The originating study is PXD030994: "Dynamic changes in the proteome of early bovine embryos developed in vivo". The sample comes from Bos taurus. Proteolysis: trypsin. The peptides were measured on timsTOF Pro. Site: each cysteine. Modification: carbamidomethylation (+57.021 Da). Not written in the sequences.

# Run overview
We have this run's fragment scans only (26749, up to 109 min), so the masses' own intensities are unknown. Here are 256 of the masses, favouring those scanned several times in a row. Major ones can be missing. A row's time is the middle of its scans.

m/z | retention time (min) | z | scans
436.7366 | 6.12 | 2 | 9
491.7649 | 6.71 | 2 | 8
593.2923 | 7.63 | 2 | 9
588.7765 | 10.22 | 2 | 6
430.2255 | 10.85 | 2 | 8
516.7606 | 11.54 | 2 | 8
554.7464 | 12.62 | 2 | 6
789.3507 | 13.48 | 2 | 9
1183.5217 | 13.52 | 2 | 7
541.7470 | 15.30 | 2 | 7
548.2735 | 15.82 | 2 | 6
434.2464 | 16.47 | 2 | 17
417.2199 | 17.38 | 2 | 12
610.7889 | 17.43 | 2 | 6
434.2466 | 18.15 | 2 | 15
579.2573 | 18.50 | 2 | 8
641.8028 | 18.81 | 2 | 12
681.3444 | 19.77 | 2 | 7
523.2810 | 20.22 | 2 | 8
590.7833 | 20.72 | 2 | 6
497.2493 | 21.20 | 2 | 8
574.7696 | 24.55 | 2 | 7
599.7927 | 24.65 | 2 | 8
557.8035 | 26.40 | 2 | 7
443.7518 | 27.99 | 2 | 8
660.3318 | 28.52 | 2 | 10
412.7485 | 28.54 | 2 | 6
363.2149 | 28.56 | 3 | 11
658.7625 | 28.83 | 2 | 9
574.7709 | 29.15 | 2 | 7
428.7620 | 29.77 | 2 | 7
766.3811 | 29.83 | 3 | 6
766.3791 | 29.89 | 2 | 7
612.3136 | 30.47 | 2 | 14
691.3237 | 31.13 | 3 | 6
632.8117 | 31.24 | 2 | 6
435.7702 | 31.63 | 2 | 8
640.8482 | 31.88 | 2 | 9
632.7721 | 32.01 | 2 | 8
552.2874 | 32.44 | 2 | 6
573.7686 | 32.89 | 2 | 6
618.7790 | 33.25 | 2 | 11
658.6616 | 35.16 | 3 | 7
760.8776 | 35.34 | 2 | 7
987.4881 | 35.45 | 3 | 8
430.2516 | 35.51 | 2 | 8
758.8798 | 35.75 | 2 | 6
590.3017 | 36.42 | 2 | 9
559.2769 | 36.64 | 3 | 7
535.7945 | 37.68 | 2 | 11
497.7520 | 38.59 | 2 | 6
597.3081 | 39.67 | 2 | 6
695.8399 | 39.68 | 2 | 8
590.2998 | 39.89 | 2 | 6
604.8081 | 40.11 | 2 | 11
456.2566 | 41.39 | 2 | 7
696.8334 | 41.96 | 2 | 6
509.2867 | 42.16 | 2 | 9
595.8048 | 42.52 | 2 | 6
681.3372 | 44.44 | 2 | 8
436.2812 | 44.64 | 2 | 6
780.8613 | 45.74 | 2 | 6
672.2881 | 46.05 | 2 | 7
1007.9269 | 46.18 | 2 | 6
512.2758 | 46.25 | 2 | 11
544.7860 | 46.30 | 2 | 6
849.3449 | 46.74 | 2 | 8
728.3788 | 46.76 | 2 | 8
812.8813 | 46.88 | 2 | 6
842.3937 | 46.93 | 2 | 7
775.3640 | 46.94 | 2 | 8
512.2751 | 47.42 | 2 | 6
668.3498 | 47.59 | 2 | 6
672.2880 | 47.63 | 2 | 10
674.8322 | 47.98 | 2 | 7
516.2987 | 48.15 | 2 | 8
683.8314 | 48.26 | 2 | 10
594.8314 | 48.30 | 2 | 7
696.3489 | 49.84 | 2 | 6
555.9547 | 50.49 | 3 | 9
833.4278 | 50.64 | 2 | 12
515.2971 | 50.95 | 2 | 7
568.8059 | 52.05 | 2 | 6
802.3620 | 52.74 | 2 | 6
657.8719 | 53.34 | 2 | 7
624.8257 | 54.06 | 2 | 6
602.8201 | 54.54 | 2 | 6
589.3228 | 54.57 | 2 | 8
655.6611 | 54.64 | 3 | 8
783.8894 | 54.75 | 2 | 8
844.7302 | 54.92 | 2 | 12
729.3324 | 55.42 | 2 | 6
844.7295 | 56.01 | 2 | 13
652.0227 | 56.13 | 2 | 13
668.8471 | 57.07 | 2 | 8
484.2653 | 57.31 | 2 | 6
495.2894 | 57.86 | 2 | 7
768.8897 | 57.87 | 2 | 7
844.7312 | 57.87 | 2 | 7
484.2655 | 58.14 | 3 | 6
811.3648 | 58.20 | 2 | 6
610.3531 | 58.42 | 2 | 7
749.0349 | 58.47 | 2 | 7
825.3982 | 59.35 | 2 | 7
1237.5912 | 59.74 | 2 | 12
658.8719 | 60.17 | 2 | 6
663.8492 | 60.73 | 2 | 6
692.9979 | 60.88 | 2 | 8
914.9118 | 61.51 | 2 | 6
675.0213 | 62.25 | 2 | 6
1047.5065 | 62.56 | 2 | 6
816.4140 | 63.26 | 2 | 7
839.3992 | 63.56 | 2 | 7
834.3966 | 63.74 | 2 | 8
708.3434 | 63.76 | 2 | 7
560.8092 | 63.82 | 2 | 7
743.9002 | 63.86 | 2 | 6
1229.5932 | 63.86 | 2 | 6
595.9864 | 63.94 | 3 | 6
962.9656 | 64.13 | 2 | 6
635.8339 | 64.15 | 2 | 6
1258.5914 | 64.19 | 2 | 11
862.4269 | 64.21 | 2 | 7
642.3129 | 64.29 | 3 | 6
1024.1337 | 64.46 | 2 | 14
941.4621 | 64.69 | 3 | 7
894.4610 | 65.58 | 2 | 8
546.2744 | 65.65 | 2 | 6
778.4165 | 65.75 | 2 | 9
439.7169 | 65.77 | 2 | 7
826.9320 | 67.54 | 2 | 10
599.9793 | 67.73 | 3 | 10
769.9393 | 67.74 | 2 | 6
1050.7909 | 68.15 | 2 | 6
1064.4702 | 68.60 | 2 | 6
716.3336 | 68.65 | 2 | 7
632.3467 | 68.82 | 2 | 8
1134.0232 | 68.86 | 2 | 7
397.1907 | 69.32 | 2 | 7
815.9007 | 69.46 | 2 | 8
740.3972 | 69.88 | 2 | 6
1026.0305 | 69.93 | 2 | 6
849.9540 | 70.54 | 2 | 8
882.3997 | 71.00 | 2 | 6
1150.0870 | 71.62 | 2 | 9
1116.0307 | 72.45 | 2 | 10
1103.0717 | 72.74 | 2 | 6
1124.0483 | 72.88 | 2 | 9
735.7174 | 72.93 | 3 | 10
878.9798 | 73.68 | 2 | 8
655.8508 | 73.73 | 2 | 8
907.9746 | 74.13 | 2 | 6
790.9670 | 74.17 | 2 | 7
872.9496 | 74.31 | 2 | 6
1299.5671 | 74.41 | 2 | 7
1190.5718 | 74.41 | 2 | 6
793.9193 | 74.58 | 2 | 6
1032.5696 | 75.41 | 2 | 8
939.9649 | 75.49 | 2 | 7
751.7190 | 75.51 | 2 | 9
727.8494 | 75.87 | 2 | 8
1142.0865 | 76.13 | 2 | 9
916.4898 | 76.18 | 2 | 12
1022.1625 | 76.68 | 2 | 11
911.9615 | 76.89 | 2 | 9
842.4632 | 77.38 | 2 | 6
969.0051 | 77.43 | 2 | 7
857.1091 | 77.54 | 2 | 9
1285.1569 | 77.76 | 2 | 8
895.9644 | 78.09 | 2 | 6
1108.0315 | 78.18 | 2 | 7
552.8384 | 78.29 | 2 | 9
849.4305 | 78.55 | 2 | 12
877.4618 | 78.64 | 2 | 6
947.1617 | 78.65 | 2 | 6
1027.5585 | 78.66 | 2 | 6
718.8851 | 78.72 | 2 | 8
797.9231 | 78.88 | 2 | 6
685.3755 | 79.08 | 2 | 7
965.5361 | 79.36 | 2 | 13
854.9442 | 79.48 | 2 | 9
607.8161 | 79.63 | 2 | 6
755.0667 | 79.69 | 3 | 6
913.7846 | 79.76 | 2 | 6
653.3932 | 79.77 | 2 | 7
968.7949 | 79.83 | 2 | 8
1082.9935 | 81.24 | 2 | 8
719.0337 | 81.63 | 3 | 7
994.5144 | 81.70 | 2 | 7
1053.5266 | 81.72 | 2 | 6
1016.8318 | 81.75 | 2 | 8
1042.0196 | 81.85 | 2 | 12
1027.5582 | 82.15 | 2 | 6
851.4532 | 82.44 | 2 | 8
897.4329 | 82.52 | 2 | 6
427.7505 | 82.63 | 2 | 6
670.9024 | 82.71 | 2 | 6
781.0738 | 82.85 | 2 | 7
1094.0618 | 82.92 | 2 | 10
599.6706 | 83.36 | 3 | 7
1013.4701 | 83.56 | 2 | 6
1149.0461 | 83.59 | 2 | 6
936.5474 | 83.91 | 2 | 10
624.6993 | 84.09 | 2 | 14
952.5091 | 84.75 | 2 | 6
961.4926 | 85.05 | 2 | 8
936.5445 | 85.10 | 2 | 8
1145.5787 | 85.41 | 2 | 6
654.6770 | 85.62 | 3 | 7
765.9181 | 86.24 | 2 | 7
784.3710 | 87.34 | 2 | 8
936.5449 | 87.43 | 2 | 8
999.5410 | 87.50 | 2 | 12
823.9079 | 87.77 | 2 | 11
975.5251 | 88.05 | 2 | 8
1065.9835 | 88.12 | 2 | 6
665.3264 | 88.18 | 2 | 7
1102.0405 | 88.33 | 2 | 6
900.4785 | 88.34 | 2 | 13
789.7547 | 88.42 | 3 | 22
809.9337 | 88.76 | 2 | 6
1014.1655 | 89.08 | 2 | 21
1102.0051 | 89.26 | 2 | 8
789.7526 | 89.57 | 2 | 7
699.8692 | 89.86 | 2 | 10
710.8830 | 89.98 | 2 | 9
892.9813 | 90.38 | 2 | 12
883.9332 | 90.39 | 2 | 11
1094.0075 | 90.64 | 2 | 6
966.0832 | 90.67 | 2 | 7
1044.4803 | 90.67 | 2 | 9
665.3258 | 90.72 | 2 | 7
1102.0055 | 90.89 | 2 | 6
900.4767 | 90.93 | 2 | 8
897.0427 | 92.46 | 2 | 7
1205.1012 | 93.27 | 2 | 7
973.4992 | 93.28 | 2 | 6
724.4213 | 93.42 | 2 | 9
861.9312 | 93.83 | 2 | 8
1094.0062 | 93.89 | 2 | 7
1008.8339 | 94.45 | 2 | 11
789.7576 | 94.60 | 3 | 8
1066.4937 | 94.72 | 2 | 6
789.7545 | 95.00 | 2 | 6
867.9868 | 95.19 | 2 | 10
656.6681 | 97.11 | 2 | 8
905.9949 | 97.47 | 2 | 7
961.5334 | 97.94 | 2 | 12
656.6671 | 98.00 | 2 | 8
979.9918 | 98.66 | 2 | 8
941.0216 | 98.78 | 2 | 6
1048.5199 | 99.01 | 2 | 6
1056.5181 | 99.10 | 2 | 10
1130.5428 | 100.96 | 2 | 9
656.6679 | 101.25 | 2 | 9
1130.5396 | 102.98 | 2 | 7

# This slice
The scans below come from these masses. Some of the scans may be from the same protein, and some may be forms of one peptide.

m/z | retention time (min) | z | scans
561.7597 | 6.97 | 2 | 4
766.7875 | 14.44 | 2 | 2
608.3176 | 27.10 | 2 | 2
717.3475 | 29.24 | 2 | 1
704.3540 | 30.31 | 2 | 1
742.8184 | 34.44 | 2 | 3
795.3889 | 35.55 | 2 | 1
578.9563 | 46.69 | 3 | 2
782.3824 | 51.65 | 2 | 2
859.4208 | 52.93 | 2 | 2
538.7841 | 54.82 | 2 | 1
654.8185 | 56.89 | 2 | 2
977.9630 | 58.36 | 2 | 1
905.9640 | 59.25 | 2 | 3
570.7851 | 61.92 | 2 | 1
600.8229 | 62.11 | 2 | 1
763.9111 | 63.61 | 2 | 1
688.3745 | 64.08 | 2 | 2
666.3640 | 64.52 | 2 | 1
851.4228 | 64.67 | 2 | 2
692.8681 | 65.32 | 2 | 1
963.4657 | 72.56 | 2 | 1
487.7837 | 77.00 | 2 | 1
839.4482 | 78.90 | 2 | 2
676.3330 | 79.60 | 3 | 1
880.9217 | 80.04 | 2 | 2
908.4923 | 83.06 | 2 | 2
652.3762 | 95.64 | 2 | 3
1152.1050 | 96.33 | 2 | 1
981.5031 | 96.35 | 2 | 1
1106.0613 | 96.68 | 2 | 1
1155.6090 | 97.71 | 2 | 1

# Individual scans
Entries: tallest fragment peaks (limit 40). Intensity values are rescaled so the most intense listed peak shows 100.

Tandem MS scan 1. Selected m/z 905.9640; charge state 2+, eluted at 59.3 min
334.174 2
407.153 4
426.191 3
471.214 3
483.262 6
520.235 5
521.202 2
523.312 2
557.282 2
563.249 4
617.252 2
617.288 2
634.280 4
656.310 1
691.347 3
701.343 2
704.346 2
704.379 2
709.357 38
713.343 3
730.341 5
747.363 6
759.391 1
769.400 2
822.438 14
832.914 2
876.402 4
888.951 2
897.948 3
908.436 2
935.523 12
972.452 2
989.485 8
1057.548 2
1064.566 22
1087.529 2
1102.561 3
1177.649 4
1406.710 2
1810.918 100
Peak annotations: 483.262 -> y4 | 709.357 -> y6 | 822.438 -> y7 | 935.523 -> y8 | 1064.566 -> y9 | 1177.649 -> y10 | 1406.710 -> y12 | 334.174 -> b3 | 520.235 -> b5 | 634.280 -> b6 | 747.363 -> b7 | 876.402 -> b8 | 989.485 -> b9 | 1102.561 -> b10 | 832.914 -> b15++ | 691.347 -> y6-H2O | 617.252 -> b6-NH3 | 730.341 -> b7-NH3 | 972.452 -> b9-NH3 | 1810.918 -> p | 407.153 -> int YGAD | 426.191 -> int PEAQ | 563.249 -> int PEAQH
Top hit: IYGADNIELLPEAQHK
Match probability: 99%
Other candidates: none

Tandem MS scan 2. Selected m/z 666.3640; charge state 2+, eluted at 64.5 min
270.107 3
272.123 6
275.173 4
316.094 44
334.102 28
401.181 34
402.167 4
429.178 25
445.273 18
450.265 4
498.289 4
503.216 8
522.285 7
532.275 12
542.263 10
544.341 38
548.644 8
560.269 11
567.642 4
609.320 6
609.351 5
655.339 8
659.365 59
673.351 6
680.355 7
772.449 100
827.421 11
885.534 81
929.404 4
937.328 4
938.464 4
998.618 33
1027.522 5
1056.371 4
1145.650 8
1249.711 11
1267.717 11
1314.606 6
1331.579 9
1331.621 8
Peak annotations: 275.173 -> y2 | 445.273 -> y4 | 544.341 -> y5 | 659.365 -> y6 | 772.449 -> y7 | 885.534 -> y8 | 998.618 -> y9 | 1145.650 -> y10 | 334.102 -> b3 | 560.269 -> b5 | 673.351 -> b6 | 270.107 -> b3-CH4SO | 316.094 -> b3-H2O | 429.178 -> b4-H2O | 542.263 -> b5-H2O | 609.351 -> b6-CH4SO | 655.339 -> b6-H2O | 532.275 -> a5 | 272.123 -> int DVG
Top hit: EGM(+15.99)ILLDVGLQK
Match probability: 99%
Other candidates: none

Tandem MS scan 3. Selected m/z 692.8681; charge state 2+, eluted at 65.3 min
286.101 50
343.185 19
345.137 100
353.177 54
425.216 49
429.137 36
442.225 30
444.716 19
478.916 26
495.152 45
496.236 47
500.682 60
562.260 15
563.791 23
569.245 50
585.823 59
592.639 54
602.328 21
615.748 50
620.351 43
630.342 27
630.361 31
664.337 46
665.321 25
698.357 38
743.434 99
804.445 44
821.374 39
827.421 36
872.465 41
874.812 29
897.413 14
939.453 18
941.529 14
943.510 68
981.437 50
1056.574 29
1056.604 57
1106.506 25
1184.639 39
Peak annotations: 743.434 -> y7 | 943.510 -> y9 | 1056.604 -> y10 | 442.225 -> b4 | 496.236 -> b5-NH3
Top hit: AEQLAELAALEAR
Match probability: 90%
Other candidates: none

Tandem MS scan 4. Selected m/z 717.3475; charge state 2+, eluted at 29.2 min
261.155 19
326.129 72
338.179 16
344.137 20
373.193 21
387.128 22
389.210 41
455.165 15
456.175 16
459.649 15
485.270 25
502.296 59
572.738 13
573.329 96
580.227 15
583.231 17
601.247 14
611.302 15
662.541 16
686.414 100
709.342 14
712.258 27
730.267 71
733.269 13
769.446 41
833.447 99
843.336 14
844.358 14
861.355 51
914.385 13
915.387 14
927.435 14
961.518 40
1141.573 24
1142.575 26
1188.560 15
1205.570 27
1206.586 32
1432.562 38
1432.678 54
Peak annotations: 261.155 -> y2 | 389.210 -> y3 | 502.296 -> y4 | 573.329 -> y5 | 686.414 -> y6 | 833.447 -> y7 | 961.518 -> y8 | 1205.570 -> y10 | 344.137 -> b3 | 601.247 -> b5 | 861.355 -> b7 | 485.270 -> y4-NH3 | 769.446 -> y7-CH4SO | 1141.573 -> y10-CH4SO | 1188.560 -> y10-NH3 | 326.129 -> b3-H2O | 455.165 -> b4-H2O | 583.231 -> b5-H2O | 730.267 -> b6-H2O | 843.336 -> b7-H2O | 914.385 -> b8-H2O | 915.387 -> b8-NH3 | 1142.575 -> y10-CH4SO 13C
Top hit: EVDEQM(+15.99)LAIQNK
Match probability: 99%
Other candidates: none

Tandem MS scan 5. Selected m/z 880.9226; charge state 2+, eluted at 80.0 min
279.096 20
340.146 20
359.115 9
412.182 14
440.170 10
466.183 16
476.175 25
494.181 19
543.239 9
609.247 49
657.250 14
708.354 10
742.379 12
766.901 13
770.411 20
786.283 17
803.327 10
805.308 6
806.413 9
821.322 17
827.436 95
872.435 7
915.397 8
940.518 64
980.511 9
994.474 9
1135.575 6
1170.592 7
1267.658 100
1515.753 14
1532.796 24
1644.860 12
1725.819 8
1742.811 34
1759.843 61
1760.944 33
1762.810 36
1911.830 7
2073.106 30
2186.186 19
Peak annotations: 770.411 -> y6 | 827.436 -> y7 | 940.518 -> y8 | 1170.592 -> y10 | 1267.658 -> y11 | 279.096 -> b2 | 494.181 -> b4 | 821.322 -> b7 | 476.175 -> b4-H2O
Top hit: YDTNPTELGFTSFIR
Match probability: 90%
Other candidates: none

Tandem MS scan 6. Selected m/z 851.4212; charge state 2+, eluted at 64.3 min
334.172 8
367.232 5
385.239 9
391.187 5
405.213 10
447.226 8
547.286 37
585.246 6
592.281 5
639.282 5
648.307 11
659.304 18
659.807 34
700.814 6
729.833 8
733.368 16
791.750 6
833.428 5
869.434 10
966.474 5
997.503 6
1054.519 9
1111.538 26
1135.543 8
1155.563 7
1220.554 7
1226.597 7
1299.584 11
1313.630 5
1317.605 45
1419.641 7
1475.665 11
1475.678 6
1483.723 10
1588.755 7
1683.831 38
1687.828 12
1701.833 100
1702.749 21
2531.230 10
Peak annotations: 547.286 -> y5 | 733.368 -> y6 | 1220.554 -> y10 | 1317.605 -> y11 | 659.304 -> y11++ | 1475.678 -> y13 | 1588.755 -> y14 | 385.239 -> b4 | 1155.563 -> b10 | 1299.584 -> y11-H2O | 700.814 -> y12-H2O++ | 729.833 -> y13-NH3++ | 367.232 -> b4-H2O | 1701.833 -> p | 585.246 -> int PTEEQ
Top hit: LLGTPTEEQWPAMTK
Match probability: 90%
Other candidates: none

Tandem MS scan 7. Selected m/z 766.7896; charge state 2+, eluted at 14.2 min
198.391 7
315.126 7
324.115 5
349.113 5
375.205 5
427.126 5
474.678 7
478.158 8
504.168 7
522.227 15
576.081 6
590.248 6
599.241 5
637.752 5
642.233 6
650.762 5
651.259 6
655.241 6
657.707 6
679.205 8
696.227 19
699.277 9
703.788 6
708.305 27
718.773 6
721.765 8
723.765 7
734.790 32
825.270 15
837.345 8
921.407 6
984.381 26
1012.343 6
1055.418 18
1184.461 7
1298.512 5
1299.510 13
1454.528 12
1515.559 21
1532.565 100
Peak annotations: 375.205 -> y3 | 984.381 -> y7 | 1055.418 -> y8 | 1184.461 -> y9 | 1298.512 -> y10 | 349.113 -> b3 | 478.158 -> b4 | 734.790 -> p-CH4SO++ | 1532.565 -> p
Top hit: SM(+15.99)NEAM(+31.99)EWMNNK
Match probability: 40%
Other candidates: none

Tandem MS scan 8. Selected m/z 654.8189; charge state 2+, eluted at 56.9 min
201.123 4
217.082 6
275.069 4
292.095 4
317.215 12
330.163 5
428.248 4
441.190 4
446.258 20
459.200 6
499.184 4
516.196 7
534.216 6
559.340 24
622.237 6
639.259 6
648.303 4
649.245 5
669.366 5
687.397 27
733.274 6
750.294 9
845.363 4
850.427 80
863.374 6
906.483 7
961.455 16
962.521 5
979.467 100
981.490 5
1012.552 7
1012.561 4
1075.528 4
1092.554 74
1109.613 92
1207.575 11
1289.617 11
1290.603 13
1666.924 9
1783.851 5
Peak annotations: 317.215 -> y3 | 446.258 -> y4 | 559.340 -> y5 | 687.397 -> y6 | 850.427 -> y7 | 979.467 -> y8 | 1092.554 -> y9 | 1207.575 -> y10 | 217.082 -> b2 | 330.163 -> b3 | 459.200 -> b4 | 622.237 -> b5 | 750.294 -> b6 | 863.374 -> b7 | 428.248 -> y4-H2O | 961.455 -> y8-H2O | 1075.528 -> y9-NH3 | 441.190 -> b4-H2O | 845.363 -> b7-H2O | 292.095 -> int M(+31.99)Q | 534.216 -> int LEM(+31.99)Q
Top hit: TDLEM(+31.99)QIEGLK
Match probability: 90%
Other candidates: none

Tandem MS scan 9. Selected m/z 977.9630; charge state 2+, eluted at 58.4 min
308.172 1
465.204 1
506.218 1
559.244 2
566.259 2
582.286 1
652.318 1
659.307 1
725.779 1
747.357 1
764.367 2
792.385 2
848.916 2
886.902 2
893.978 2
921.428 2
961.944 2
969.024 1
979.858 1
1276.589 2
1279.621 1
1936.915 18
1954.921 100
Peak annotations: 1276.589 -> y11 | 792.385 -> y14++ | 848.916 -> y15++ | 566.259 -> b5 | 921.428 -> b8 | 1954.921 -> p
Top hit: EELGHLQNDLTSLENDK
Match probability: 90%
Other candidates: none

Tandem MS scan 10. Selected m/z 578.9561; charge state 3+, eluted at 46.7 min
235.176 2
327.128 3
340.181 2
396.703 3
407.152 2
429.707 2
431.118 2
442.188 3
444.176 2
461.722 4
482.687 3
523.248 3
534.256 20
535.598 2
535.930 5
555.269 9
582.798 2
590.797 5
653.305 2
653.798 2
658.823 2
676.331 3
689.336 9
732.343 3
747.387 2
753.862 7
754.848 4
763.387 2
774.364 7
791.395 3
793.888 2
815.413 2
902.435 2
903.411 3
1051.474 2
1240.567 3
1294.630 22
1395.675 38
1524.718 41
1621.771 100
Peak annotations: 791.395 -> y6 | 534.256 -> y8++ | 590.797 -> y9++ | 1294.630 -> y10 | 1395.675 -> y11 | 1524.718 -> y12 | 1621.771 -> y13 | 340.181 -> b3 | 555.269 -> b5 | 774.364 -> y6-NH3 | 903.411 -> y7-NH3 | 689.336 -> y11-H2O++ | 753.862 -> y12-H2O++ | 442.188 -> int PETN
Top hit: LPETNLFETEETRR
Match probability: 99%
Other candidates: none

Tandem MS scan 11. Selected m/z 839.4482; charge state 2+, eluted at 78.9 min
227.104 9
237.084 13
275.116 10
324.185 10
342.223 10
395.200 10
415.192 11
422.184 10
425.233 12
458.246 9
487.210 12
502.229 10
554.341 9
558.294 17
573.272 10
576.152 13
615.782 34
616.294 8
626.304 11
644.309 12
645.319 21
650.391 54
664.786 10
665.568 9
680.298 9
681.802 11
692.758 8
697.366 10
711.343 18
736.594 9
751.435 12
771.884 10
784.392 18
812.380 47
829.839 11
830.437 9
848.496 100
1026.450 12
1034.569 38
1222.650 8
Peak annotations: 650.391 -> y6 | 751.435 -> y7 | 848.496 -> y8 | 1034.569 -> y9 | 1222.650 -> y11 | 644.309 -> b6 | 324.185 -> b3-NH3 | 626.304 -> b6-H2O | 812.380 -> b7-H2O | 830.437 -> p-H2O++
Top hit: NILDTSWPTPPPALR
Match probability: 90%
Other candidates: none

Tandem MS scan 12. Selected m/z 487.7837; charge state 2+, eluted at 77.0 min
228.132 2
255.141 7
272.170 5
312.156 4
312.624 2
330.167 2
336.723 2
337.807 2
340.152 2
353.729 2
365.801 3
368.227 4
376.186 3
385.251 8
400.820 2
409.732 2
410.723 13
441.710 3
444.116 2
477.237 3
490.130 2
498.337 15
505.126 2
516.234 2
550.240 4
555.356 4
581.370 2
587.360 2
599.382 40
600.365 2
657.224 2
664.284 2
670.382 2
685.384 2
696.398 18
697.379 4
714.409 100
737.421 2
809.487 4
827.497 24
Peak annotations: 385.251 -> y3 | 498.337 -> y4 | 599.382 -> y5 | 376.186 -> b3 | 477.237 -> b4 | 368.227 -> y3-NH3 | 581.370 -> y5-H2O
Top hit: VEFTIPLR
Match probability: 85%
Other candidates: VEFTILPR, 5%
The order of two neighbouring residues is in doubt.

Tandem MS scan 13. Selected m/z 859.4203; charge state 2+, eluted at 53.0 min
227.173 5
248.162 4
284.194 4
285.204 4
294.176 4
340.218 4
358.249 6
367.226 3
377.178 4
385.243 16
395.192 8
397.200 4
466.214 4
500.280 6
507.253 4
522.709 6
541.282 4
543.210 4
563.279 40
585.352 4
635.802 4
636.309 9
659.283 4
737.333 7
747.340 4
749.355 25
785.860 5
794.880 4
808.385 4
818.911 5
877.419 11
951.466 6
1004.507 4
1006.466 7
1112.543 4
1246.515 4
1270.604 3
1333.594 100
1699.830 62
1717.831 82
Against scan 6, the neutral mass is about 16.00 Da heavier. The peaks in common include scan 6's b4. Moved by the same mass: scan 6's y5 to 563.279, y6 to 749.355, y11 to 1333.594.
Peak annotations: 248.162 -> y2 | 395.192 -> y3 | 563.279 -> y5 | 749.355 -> y6 | 877.419 -> y7 | 1006.466 -> y8 | 1333.594 -> y11 | 227.173 -> b2 | 284.194 -> b3 | 385.243 -> b4 | 377.178 -> y3-H2O | 737.333 -> y13-H2O++ | 367.226 -> b4-H2O | 951.466 -> b9-H2O | 1717.831 -> p
Top hit: LLGTPTEEQWPAM(+15.99)TK
Match probability: 99%
Other candidates: none

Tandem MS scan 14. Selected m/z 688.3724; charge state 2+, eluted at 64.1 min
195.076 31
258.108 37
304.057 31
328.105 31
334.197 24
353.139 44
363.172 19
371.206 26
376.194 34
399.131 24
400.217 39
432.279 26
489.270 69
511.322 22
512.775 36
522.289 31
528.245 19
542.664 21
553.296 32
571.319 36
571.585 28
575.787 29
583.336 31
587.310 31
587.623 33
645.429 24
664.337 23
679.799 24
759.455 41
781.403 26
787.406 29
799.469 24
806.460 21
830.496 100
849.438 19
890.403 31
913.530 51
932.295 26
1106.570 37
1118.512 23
Peak annotations: 432.279 -> y4 | 759.455 -> y7 | 830.496 -> y8 | 489.270 -> y9++ | 1106.570 -> y10 | 913.530 -> y9-CH4SO | 528.245 -> b5-H2O | 553.296 -> b6-CH4SO | 781.403 -> b8-CH4SO
Top hit: GIVEM(+15.99)ADLVAITK
Match probability: 90%
Other candidates: none

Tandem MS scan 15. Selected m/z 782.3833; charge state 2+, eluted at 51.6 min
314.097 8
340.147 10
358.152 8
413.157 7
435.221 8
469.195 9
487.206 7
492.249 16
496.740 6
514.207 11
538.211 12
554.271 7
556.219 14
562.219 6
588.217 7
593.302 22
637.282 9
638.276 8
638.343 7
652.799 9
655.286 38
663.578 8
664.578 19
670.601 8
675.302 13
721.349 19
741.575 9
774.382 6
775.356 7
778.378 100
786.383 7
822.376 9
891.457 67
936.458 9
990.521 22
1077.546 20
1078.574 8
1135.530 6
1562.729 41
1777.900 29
Peak annotations: 492.249 -> y4 | 593.302 -> y5 | 721.349 -> y6 | 778.378 -> y7 | 891.457 -> y8 | 990.521 -> y9 | 1077.546 -> y10 | 358.152 -> b3 | 487.206 -> b4 | 786.383 -> b7 | 652.799 -> y12-NH3++ | 340.147 -> b3-H2O | 469.195 -> b4-H2O | 556.219 -> b5-H2O | 655.286 -> b6-H2O
Top hit: EIDESVLGQTGPYR
Match probability: 99%
Other candidates: none

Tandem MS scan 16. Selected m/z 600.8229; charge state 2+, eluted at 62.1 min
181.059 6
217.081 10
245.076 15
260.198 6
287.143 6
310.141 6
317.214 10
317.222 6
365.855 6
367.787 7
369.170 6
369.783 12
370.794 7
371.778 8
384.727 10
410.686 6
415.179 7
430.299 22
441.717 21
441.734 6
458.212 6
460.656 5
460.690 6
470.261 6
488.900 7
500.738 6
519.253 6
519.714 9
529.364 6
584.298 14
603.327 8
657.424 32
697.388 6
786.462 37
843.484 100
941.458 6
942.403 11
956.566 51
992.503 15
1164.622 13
Peak annotations: 260.198 -> y2 | 317.222 -> y3 | 430.299 -> y4 | 529.364 -> y5 | 657.424 -> y6 | 786.462 -> y7 | 843.484 -> y8 | 956.566 -> y9 | 245.076 -> b2 | 415.179 -> b4 | 941.458 -> b9 | 384.727 -> y7-H2O++ | 217.081 -> a2
Top hit: DELGEQVLGLK
Match probability: 99%
Other candidates: none

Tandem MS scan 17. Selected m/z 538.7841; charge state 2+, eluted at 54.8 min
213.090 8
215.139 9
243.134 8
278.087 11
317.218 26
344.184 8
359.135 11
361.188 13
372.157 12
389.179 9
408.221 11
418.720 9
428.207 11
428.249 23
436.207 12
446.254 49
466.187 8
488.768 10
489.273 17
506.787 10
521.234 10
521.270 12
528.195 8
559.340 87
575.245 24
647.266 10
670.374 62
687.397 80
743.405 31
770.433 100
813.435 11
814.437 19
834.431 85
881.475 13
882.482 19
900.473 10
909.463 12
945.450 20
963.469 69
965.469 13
Against scan 8, the neutral mass is about 232.07 Da lighter. Shared peaks include that scan's y3, y4, y5 and y6.
Peak annotations: 317.218 -> y3 | 446.254 -> y4 | 559.340 -> y5 | 687.397 -> y6 | 834.431 -> y7 | 963.469 -> y8 | 243.134 -> b2 | 428.249 -> y4-H2O | 670.374 -> y6-NH3 | 770.433 -> y7-CH4SO | 945.450 -> y8-H2O | 372.157 -> b3-H2O | 215.139 -> a2 | 389.179 -> int M(+15.99)QI | 428.207 -> int QIEG
Top hit: LEM(+15.99)QIEGLK
Match probability: 99%
Other candidates: none

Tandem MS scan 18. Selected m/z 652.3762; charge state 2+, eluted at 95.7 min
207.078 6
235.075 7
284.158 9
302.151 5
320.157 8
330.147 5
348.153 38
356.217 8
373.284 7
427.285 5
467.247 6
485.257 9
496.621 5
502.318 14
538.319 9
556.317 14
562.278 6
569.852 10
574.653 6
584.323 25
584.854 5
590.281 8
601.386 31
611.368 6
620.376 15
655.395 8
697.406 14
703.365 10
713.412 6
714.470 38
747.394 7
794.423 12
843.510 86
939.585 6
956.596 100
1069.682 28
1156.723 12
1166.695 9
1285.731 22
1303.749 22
Peak annotations: 373.284 -> y3 | 502.318 -> y4 | 601.386 -> y5 | 714.470 -> y6 | 843.510 -> y7 | 956.596 -> y8 | 1069.682 -> y9 | 1156.723 -> y10 | 235.075 -> b2 | 348.153 -> b3 | 590.281 -> b5 | 703.365 -> b6 | 939.585 -> y8-NH3 | 569.852 -> y10-H2O++ | 284.158 -> b3-CH4SO | 330.147 -> b3-H2O | 207.078 -> a2 | 320.157 -> a3 | 620.376 -> p-CH4SO++ | 1303.749 -> p | 356.217 -> int LLE
Top hit: M(+15.99)SLLELVEILK
Match probability: 99%
Other candidates: none

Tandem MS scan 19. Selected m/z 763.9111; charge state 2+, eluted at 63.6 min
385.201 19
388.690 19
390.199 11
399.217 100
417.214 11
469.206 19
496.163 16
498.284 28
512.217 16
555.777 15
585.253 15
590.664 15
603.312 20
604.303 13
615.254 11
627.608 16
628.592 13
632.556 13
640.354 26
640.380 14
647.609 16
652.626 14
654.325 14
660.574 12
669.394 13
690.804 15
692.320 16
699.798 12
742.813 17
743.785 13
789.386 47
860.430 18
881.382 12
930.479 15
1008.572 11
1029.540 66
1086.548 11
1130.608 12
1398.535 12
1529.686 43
Peak annotations: 603.312 -> y5 | 930.479 -> y9 | 1029.540 -> y10 | 399.217 -> b4 | 498.284 -> b5
Top hit: GDILVVAAGQPEMVK
Match probability: 90%
Other candidates: none

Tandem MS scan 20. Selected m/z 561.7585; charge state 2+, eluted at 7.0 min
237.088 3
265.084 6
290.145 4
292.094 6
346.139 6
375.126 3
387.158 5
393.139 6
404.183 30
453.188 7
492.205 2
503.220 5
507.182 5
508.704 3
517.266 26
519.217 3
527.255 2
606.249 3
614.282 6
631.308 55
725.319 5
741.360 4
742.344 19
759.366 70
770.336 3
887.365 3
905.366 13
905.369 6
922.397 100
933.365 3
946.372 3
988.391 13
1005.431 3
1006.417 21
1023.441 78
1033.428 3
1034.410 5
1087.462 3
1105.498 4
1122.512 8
Peak annotations: 290.145 -> y2 | 404.183 -> y3 | 517.266 -> y4 | 631.308 -> y5 | 759.366 -> y6 | 387.158 -> y3-NH3 | 614.282 -> y5-NH3 | 741.360 -> y6-H2O | 742.344 -> y6-NH3
Top hit: MTMQNLNDR
Match probability: 90%
Other candidates: none

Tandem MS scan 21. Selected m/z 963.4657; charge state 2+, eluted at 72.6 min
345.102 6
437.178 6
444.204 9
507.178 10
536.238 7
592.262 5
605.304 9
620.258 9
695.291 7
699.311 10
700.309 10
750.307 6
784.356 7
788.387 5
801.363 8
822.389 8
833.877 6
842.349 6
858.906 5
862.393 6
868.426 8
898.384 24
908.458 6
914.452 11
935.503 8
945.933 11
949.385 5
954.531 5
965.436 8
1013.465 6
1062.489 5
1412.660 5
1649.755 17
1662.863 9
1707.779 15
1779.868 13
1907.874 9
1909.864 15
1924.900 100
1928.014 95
Peak annotations: 437.178 -> y3 | 536.238 -> y4 | 699.311 -> y5 | 444.204 -> b4 | 801.363 -> b8 | 914.452 -> b9 | 1707.779 -> y15-H2O | 784.356 -> b8-NH3
Top hit: LSQDASQALIEAYVDM(+15.99)R
Match probability: 90%
Other candidates: none

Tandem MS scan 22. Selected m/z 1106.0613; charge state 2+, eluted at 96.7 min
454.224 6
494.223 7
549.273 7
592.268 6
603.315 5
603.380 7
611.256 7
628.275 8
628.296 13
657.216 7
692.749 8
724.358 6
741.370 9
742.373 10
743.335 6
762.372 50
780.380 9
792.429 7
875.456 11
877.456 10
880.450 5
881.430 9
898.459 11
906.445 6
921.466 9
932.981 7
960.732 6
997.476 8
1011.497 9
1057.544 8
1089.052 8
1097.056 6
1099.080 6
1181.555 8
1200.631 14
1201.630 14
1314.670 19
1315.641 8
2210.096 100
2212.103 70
Peak annotations: 762.372 -> y6 | 875.456 -> y7 | 1200.631 -> y10 | 1314.670 -> y11 | 792.429 -> y14++ | 628.296 -> b6 | 741.370 -> b7 | 1011.497 -> b10 | 932.981 -> y17-H2O++ | 611.256 -> b6-NH3 | 724.358 -> b7-NH3 | 780.380 -> b8-H2O | 880.450 -> b9-NH3 | 1097.056 -> p-H2O++ | 1201.630 -> y10 13C
Top hit: NDVLDALGVNPDLLPEDFVR
Match probability: 90%
Other candidates: none

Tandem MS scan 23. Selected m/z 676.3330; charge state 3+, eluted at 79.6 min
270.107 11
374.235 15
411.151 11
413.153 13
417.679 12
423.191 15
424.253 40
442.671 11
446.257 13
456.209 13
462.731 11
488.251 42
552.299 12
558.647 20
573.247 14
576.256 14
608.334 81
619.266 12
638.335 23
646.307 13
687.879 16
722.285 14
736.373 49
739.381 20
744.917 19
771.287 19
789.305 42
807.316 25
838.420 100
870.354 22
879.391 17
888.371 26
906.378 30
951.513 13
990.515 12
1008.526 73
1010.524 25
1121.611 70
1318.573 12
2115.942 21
Peak annotations: 374.235 -> y3 | 608.334 -> y5 | 838.420 -> y7 | 951.513 -> y8 | 1008.526 -> y9 | 1121.611 -> y10 | 573.247 -> b6 | 807.316 -> b8 | 906.378 -> b9 | 990.515 -> y9-H2O | 552.299 -> y10-H2O++ | 270.107 -> b3-H2O | 789.305 -> b8-H2O | 888.371 -> b9-H2O
Top hit: EGTIGDM(+15.99)SVLGITESFQVK
Match probability: 90%
Other candidates: none

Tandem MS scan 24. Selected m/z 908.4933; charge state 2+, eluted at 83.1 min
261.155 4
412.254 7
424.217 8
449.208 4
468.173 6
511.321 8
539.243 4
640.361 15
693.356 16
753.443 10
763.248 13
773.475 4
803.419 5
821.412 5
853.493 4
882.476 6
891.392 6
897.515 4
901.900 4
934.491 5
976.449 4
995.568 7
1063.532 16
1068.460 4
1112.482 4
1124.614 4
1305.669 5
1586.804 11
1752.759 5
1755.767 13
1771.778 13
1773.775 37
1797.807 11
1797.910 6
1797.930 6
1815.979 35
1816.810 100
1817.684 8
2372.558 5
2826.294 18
Peak annotations: 693.356 -> y6 | 821.412 -> y7 | 934.491 -> y8 | 1063.532 -> y9 | 1305.669 -> y11 | 511.321 -> b5 | 640.361 -> b6 | 753.443 -> b7 | 882.476 -> b8 | 995.568 -> b9 | 1586.804 -> y14-NH3 | 1815.979 -> p | 412.254 -> int LQGL
Top hit: VLQGLEIELQSQLSMK
Match probability: 90%
Other candidates: none

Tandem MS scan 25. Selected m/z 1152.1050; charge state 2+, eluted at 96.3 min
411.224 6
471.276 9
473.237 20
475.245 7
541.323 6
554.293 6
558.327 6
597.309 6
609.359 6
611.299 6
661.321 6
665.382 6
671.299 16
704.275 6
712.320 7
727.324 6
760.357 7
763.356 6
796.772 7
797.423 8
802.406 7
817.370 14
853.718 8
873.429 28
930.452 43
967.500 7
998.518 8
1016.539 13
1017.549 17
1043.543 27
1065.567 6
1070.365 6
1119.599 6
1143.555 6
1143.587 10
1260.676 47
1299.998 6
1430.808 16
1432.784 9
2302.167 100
Peak annotations: 1260.676 -> y12 | 1430.808 -> y14 | 473.237 -> b4 | 802.406 -> b7 | 873.429 -> b8 | 930.452 -> b9 | 1043.543 -> b10 | 1143.587 -> p-NH3++
Top hit: LIDMLSEAGLPVVEATSFVSPK
Match probability: 60%
Other candidates: none

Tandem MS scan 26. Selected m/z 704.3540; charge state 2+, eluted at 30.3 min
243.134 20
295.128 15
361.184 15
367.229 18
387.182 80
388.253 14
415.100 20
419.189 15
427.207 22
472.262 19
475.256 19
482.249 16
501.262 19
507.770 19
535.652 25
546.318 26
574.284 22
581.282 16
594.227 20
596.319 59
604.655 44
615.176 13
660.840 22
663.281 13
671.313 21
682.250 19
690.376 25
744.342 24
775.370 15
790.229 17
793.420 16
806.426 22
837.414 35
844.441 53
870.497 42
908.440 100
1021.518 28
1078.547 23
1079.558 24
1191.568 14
Peak annotations: 388.253 -> y4 | 546.318 -> y6 | 690.376 -> y8 | 837.414 -> y9 | 908.440 -> y10 | 1021.518 -> y11 | 1078.547 -> y12 | 596.319 -> y13++ | 660.840 -> y14++ | 387.182 -> b4 | 775.370 -> b8 | 844.441 -> y10-CH4SO | 482.249 -> b5-H2O | 243.134 -> int EI | 1079.558 -> y12 13C
Top hit: SEIGIAM(+15.99)GSGTAVAK
Match probability: 99%
Other candidates: none

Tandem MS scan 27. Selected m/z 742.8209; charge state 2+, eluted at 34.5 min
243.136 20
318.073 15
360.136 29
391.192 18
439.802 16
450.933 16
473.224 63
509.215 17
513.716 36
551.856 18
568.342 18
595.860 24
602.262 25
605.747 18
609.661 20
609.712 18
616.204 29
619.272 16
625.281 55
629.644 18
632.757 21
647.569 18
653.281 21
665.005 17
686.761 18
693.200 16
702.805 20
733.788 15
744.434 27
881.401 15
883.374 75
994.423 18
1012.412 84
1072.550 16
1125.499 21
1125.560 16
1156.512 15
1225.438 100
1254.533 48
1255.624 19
Peak annotations: 391.192 -> y3 | 625.281 -> y5 | 883.374 -> y7 | 1012.412 -> y8 | 1125.499 -> y9 | 1254.533 -> y10 | 360.136 -> b3 | 473.224 -> b4 | 602.262 -> b5 | 994.423 -> y8-H2O | 619.272 -> y10-NH3++
Top hit: TEELEEESFSER
Match probability: 90%
Other candidates: none

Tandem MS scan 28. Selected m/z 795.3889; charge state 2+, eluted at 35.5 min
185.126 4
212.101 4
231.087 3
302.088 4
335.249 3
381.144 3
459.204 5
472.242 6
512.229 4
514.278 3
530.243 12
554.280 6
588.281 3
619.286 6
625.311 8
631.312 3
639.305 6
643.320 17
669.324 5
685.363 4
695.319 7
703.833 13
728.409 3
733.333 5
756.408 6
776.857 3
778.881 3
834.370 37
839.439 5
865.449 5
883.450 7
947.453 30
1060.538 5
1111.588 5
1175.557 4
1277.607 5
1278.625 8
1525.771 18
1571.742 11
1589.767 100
Peak annotations: 472.242 -> y4 | 619.286 -> y5 | 733.333 -> y6 | 834.370 -> y7 | 947.453 -> y8 | 1060.538 -> y9 | 1175.557 -> y10 | 588.281 -> y10++ | 185.126 -> b2 | 530.243 -> b5 | 643.320 -> b6 | 756.408 -> b7 | 669.324 -> y6-CH4SO | 883.450 -> y8-CH4SO | 512.229 -> b5-H2O | 625.311 -> b6-H2O | 839.439 -> b8-H2O | 728.409 -> a7 | 1589.767 -> p | 459.204 -> int LETD
Top hit: ALETDLLTNM(+15.99)HTSK
Match probability: 99%
Other candidates: none

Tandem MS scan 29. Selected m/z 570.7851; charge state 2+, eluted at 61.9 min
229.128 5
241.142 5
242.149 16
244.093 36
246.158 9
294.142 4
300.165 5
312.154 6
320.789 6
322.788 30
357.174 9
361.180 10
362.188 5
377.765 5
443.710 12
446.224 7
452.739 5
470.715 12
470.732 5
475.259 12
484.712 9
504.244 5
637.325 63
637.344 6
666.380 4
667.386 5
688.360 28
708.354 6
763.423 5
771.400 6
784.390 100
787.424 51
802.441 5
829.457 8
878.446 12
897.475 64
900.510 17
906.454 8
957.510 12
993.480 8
Peak annotations: 246.158 -> y2 | 361.180 -> y3 | 637.325 -> y5 | 784.390 -> y6 | 897.475 -> y7 | 244.093 -> b2 | 357.174 -> b3 | 504.244 -> b4 | 229.128 -> y2-NH3 | 242.149 -> int QL
Top hit: DQLFYLDAR
Match probability: 99%
Other candidates: none

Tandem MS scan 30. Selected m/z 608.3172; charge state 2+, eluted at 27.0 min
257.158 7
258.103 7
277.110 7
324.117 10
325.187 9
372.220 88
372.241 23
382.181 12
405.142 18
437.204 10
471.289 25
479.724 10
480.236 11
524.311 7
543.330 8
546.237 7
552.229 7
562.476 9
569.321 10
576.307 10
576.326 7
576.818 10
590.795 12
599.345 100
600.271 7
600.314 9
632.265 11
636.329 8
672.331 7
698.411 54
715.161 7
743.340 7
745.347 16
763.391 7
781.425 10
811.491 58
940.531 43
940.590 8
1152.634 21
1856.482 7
Peak annotations: 372.220 -> y3 | 471.289 -> y4 | 599.345 -> y6 | 698.411 -> y7 | 811.491 -> y8 | 940.531 -> y9 | 405.142 -> b3 | 745.347 -> b7 | 257.158 -> y2-H2O | 600.271 -> b5-NH3
Top hit: M(+15.99)QELVGAVPQK
Match probability: 99%
Other candidates: none

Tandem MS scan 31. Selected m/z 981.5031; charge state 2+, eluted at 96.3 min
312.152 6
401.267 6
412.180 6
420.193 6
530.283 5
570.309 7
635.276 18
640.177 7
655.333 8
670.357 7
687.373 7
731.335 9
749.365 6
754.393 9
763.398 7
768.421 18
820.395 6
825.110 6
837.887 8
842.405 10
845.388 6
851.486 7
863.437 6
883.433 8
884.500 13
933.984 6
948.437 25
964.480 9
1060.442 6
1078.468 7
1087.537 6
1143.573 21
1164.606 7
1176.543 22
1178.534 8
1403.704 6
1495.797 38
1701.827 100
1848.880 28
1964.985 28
Peak annotations: 635.276 -> y5 | 948.437 -> y8 | 1176.543 -> y10 | 1701.827 -> y15 | 1848.880 -> y16 | 687.373 -> b6 | 1143.573 -> b10 | 731.335 -> y6-NH3 | 1060.442 -> y9-NH3 | 842.405 -> y15-H2O++ | 768.421 -> b7-H2O
Top hit: IFPVETVVEEAIQCAEK
Match probability: 90%
Other candidates: none

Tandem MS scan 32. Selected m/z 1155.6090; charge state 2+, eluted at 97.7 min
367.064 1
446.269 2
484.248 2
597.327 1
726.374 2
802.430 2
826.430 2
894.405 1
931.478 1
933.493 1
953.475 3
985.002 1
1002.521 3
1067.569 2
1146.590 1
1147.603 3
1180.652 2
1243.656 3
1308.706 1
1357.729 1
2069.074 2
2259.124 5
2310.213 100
Peak annotations: 446.269 -> y4 | 802.430 -> y7 | 931.478 -> y8 | 1002.521 -> y9 | 1243.656 -> y11 | 2069.074 -> y19 | 484.248 -> b5 | 597.327 -> b6 | 726.374 -> b7 | 1067.569 -> b10 | 1180.652 -> b11 | 1308.706 -> b12 | 2310.213 -> p
Top hit: LQGGQIEEVILQAENELSLAR
Match probability: 99%
Other candidates: none

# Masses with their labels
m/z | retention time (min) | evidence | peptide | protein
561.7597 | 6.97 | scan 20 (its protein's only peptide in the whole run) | MTMQNLNDR | KRT20 (or a close relative) (rests on one peptide)
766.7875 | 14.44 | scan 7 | SM(+15.99)NEAM(+31.99)EWMNNK (only a guess) | HSPA4, if the peptide is right
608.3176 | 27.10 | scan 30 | M(+15.99)QELVGAVPQK | FAM151A
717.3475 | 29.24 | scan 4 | EVDEQM(+15.99)LAIQNK | TUBB6
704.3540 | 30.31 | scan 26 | SEIGIAM(+15.99)GSGTAVAK | ATP2A2
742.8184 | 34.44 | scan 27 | TEELEEESFSER | THRAP3
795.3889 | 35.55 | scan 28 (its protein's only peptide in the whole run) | ALETDLLTNM(+15.99)HTSK | NTS (rests on one peptide)
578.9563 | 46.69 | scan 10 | LPETNLFETEETRR | KARS1
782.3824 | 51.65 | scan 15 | EIDESVLGQTGPYR | TIMM44
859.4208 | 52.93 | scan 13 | LLGTPTEEQWPAM(+15.99)TK | CDK5
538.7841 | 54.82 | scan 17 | LEM(+15.99)QIEGLK | KRT16 of Homo sapiens (or a close relative), a contaminant
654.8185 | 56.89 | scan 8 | TDLEM(+31.99)QIEGLK | KRT16 of Homo sapiens (or a close relative), a contaminant
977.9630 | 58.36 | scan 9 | EELGHLQNDLTSLENDK | POF1B
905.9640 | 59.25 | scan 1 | IYGADNIELLPEAQHK | MTHFD1
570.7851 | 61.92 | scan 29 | DQLFYLDAR | SLC27A4
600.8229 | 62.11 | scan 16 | DELGEQVLGLK | RNF40
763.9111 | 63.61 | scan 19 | GDILVVAAGQPEMVK | MTHFD1
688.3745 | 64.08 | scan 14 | GIVEM(+15.99)ADLVAITK | MMAA
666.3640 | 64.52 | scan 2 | EGM(+15.99)ILLDVGLQK | FAM151A
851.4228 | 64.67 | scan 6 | LLGTPTEEQWPAMTK | CDK5
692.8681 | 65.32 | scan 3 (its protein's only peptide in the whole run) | AEQLAELAALEAR | B3GNT6 (rests on one peptide)
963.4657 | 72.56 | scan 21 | LSQDASQALIEAYVDM(+15.99)R | MCM4
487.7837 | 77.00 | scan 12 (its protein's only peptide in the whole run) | VEFTIPLR | DPY19L3 (rests on one peptide)
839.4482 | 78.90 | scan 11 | NILDTSWPTPPPALR | MYO1C
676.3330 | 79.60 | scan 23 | EGTIGDM(+15.99)SVLGITESFQVK | CCT2
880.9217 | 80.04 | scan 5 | YDTNPTELGFTSFIR | PDIA5
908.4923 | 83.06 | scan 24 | VLQGLEIELQSQLSMK | KRT16 of Homo sapiens (or a close relative), a contaminant
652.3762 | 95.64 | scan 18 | M(+15.99)SLLELVEILK | MYO1C
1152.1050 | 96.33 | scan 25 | LIDMLSEAGLPVVEATSFVSPK (uncertain) | HMGCL, if the peptide is right
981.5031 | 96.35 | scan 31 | IFPVETVVEEAIQCAEK | ECHS1
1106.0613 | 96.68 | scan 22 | NDVLDALGVNPDLLPEDFVR | SAE1
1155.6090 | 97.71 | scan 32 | LQGGQIEEVILQAENELSLAR | NDUFA5

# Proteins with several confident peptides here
- Scans 1 and 19: 2 peptides of C-1-tetrahydrofolate synthase, cytoplasmic (MTHFD1, A4FUD0). These scans cover residues 209-223 and 833-848 of its 935 residues.
- Scans 2 and 30: 2 peptides of Protein FAM151A (FAM151A, F1N3E9). These scans cover residues 232-242 and 365-376 of its 586 residues.
- Scans 8, 17 and 24: 3 peptides of Keratin, type I cytoskeletal 16 (KRT16, P08779, Homo sapiens), a common contaminant. These scans cover residues 235-245 and 339-354 of its 473 residues.
- Scans 11 and 18: 2 peptides of Unconventional myosin-Ic (MYO1C, Q27966). These scans cover residues 606-616 and 827-841 of its 1063 residues.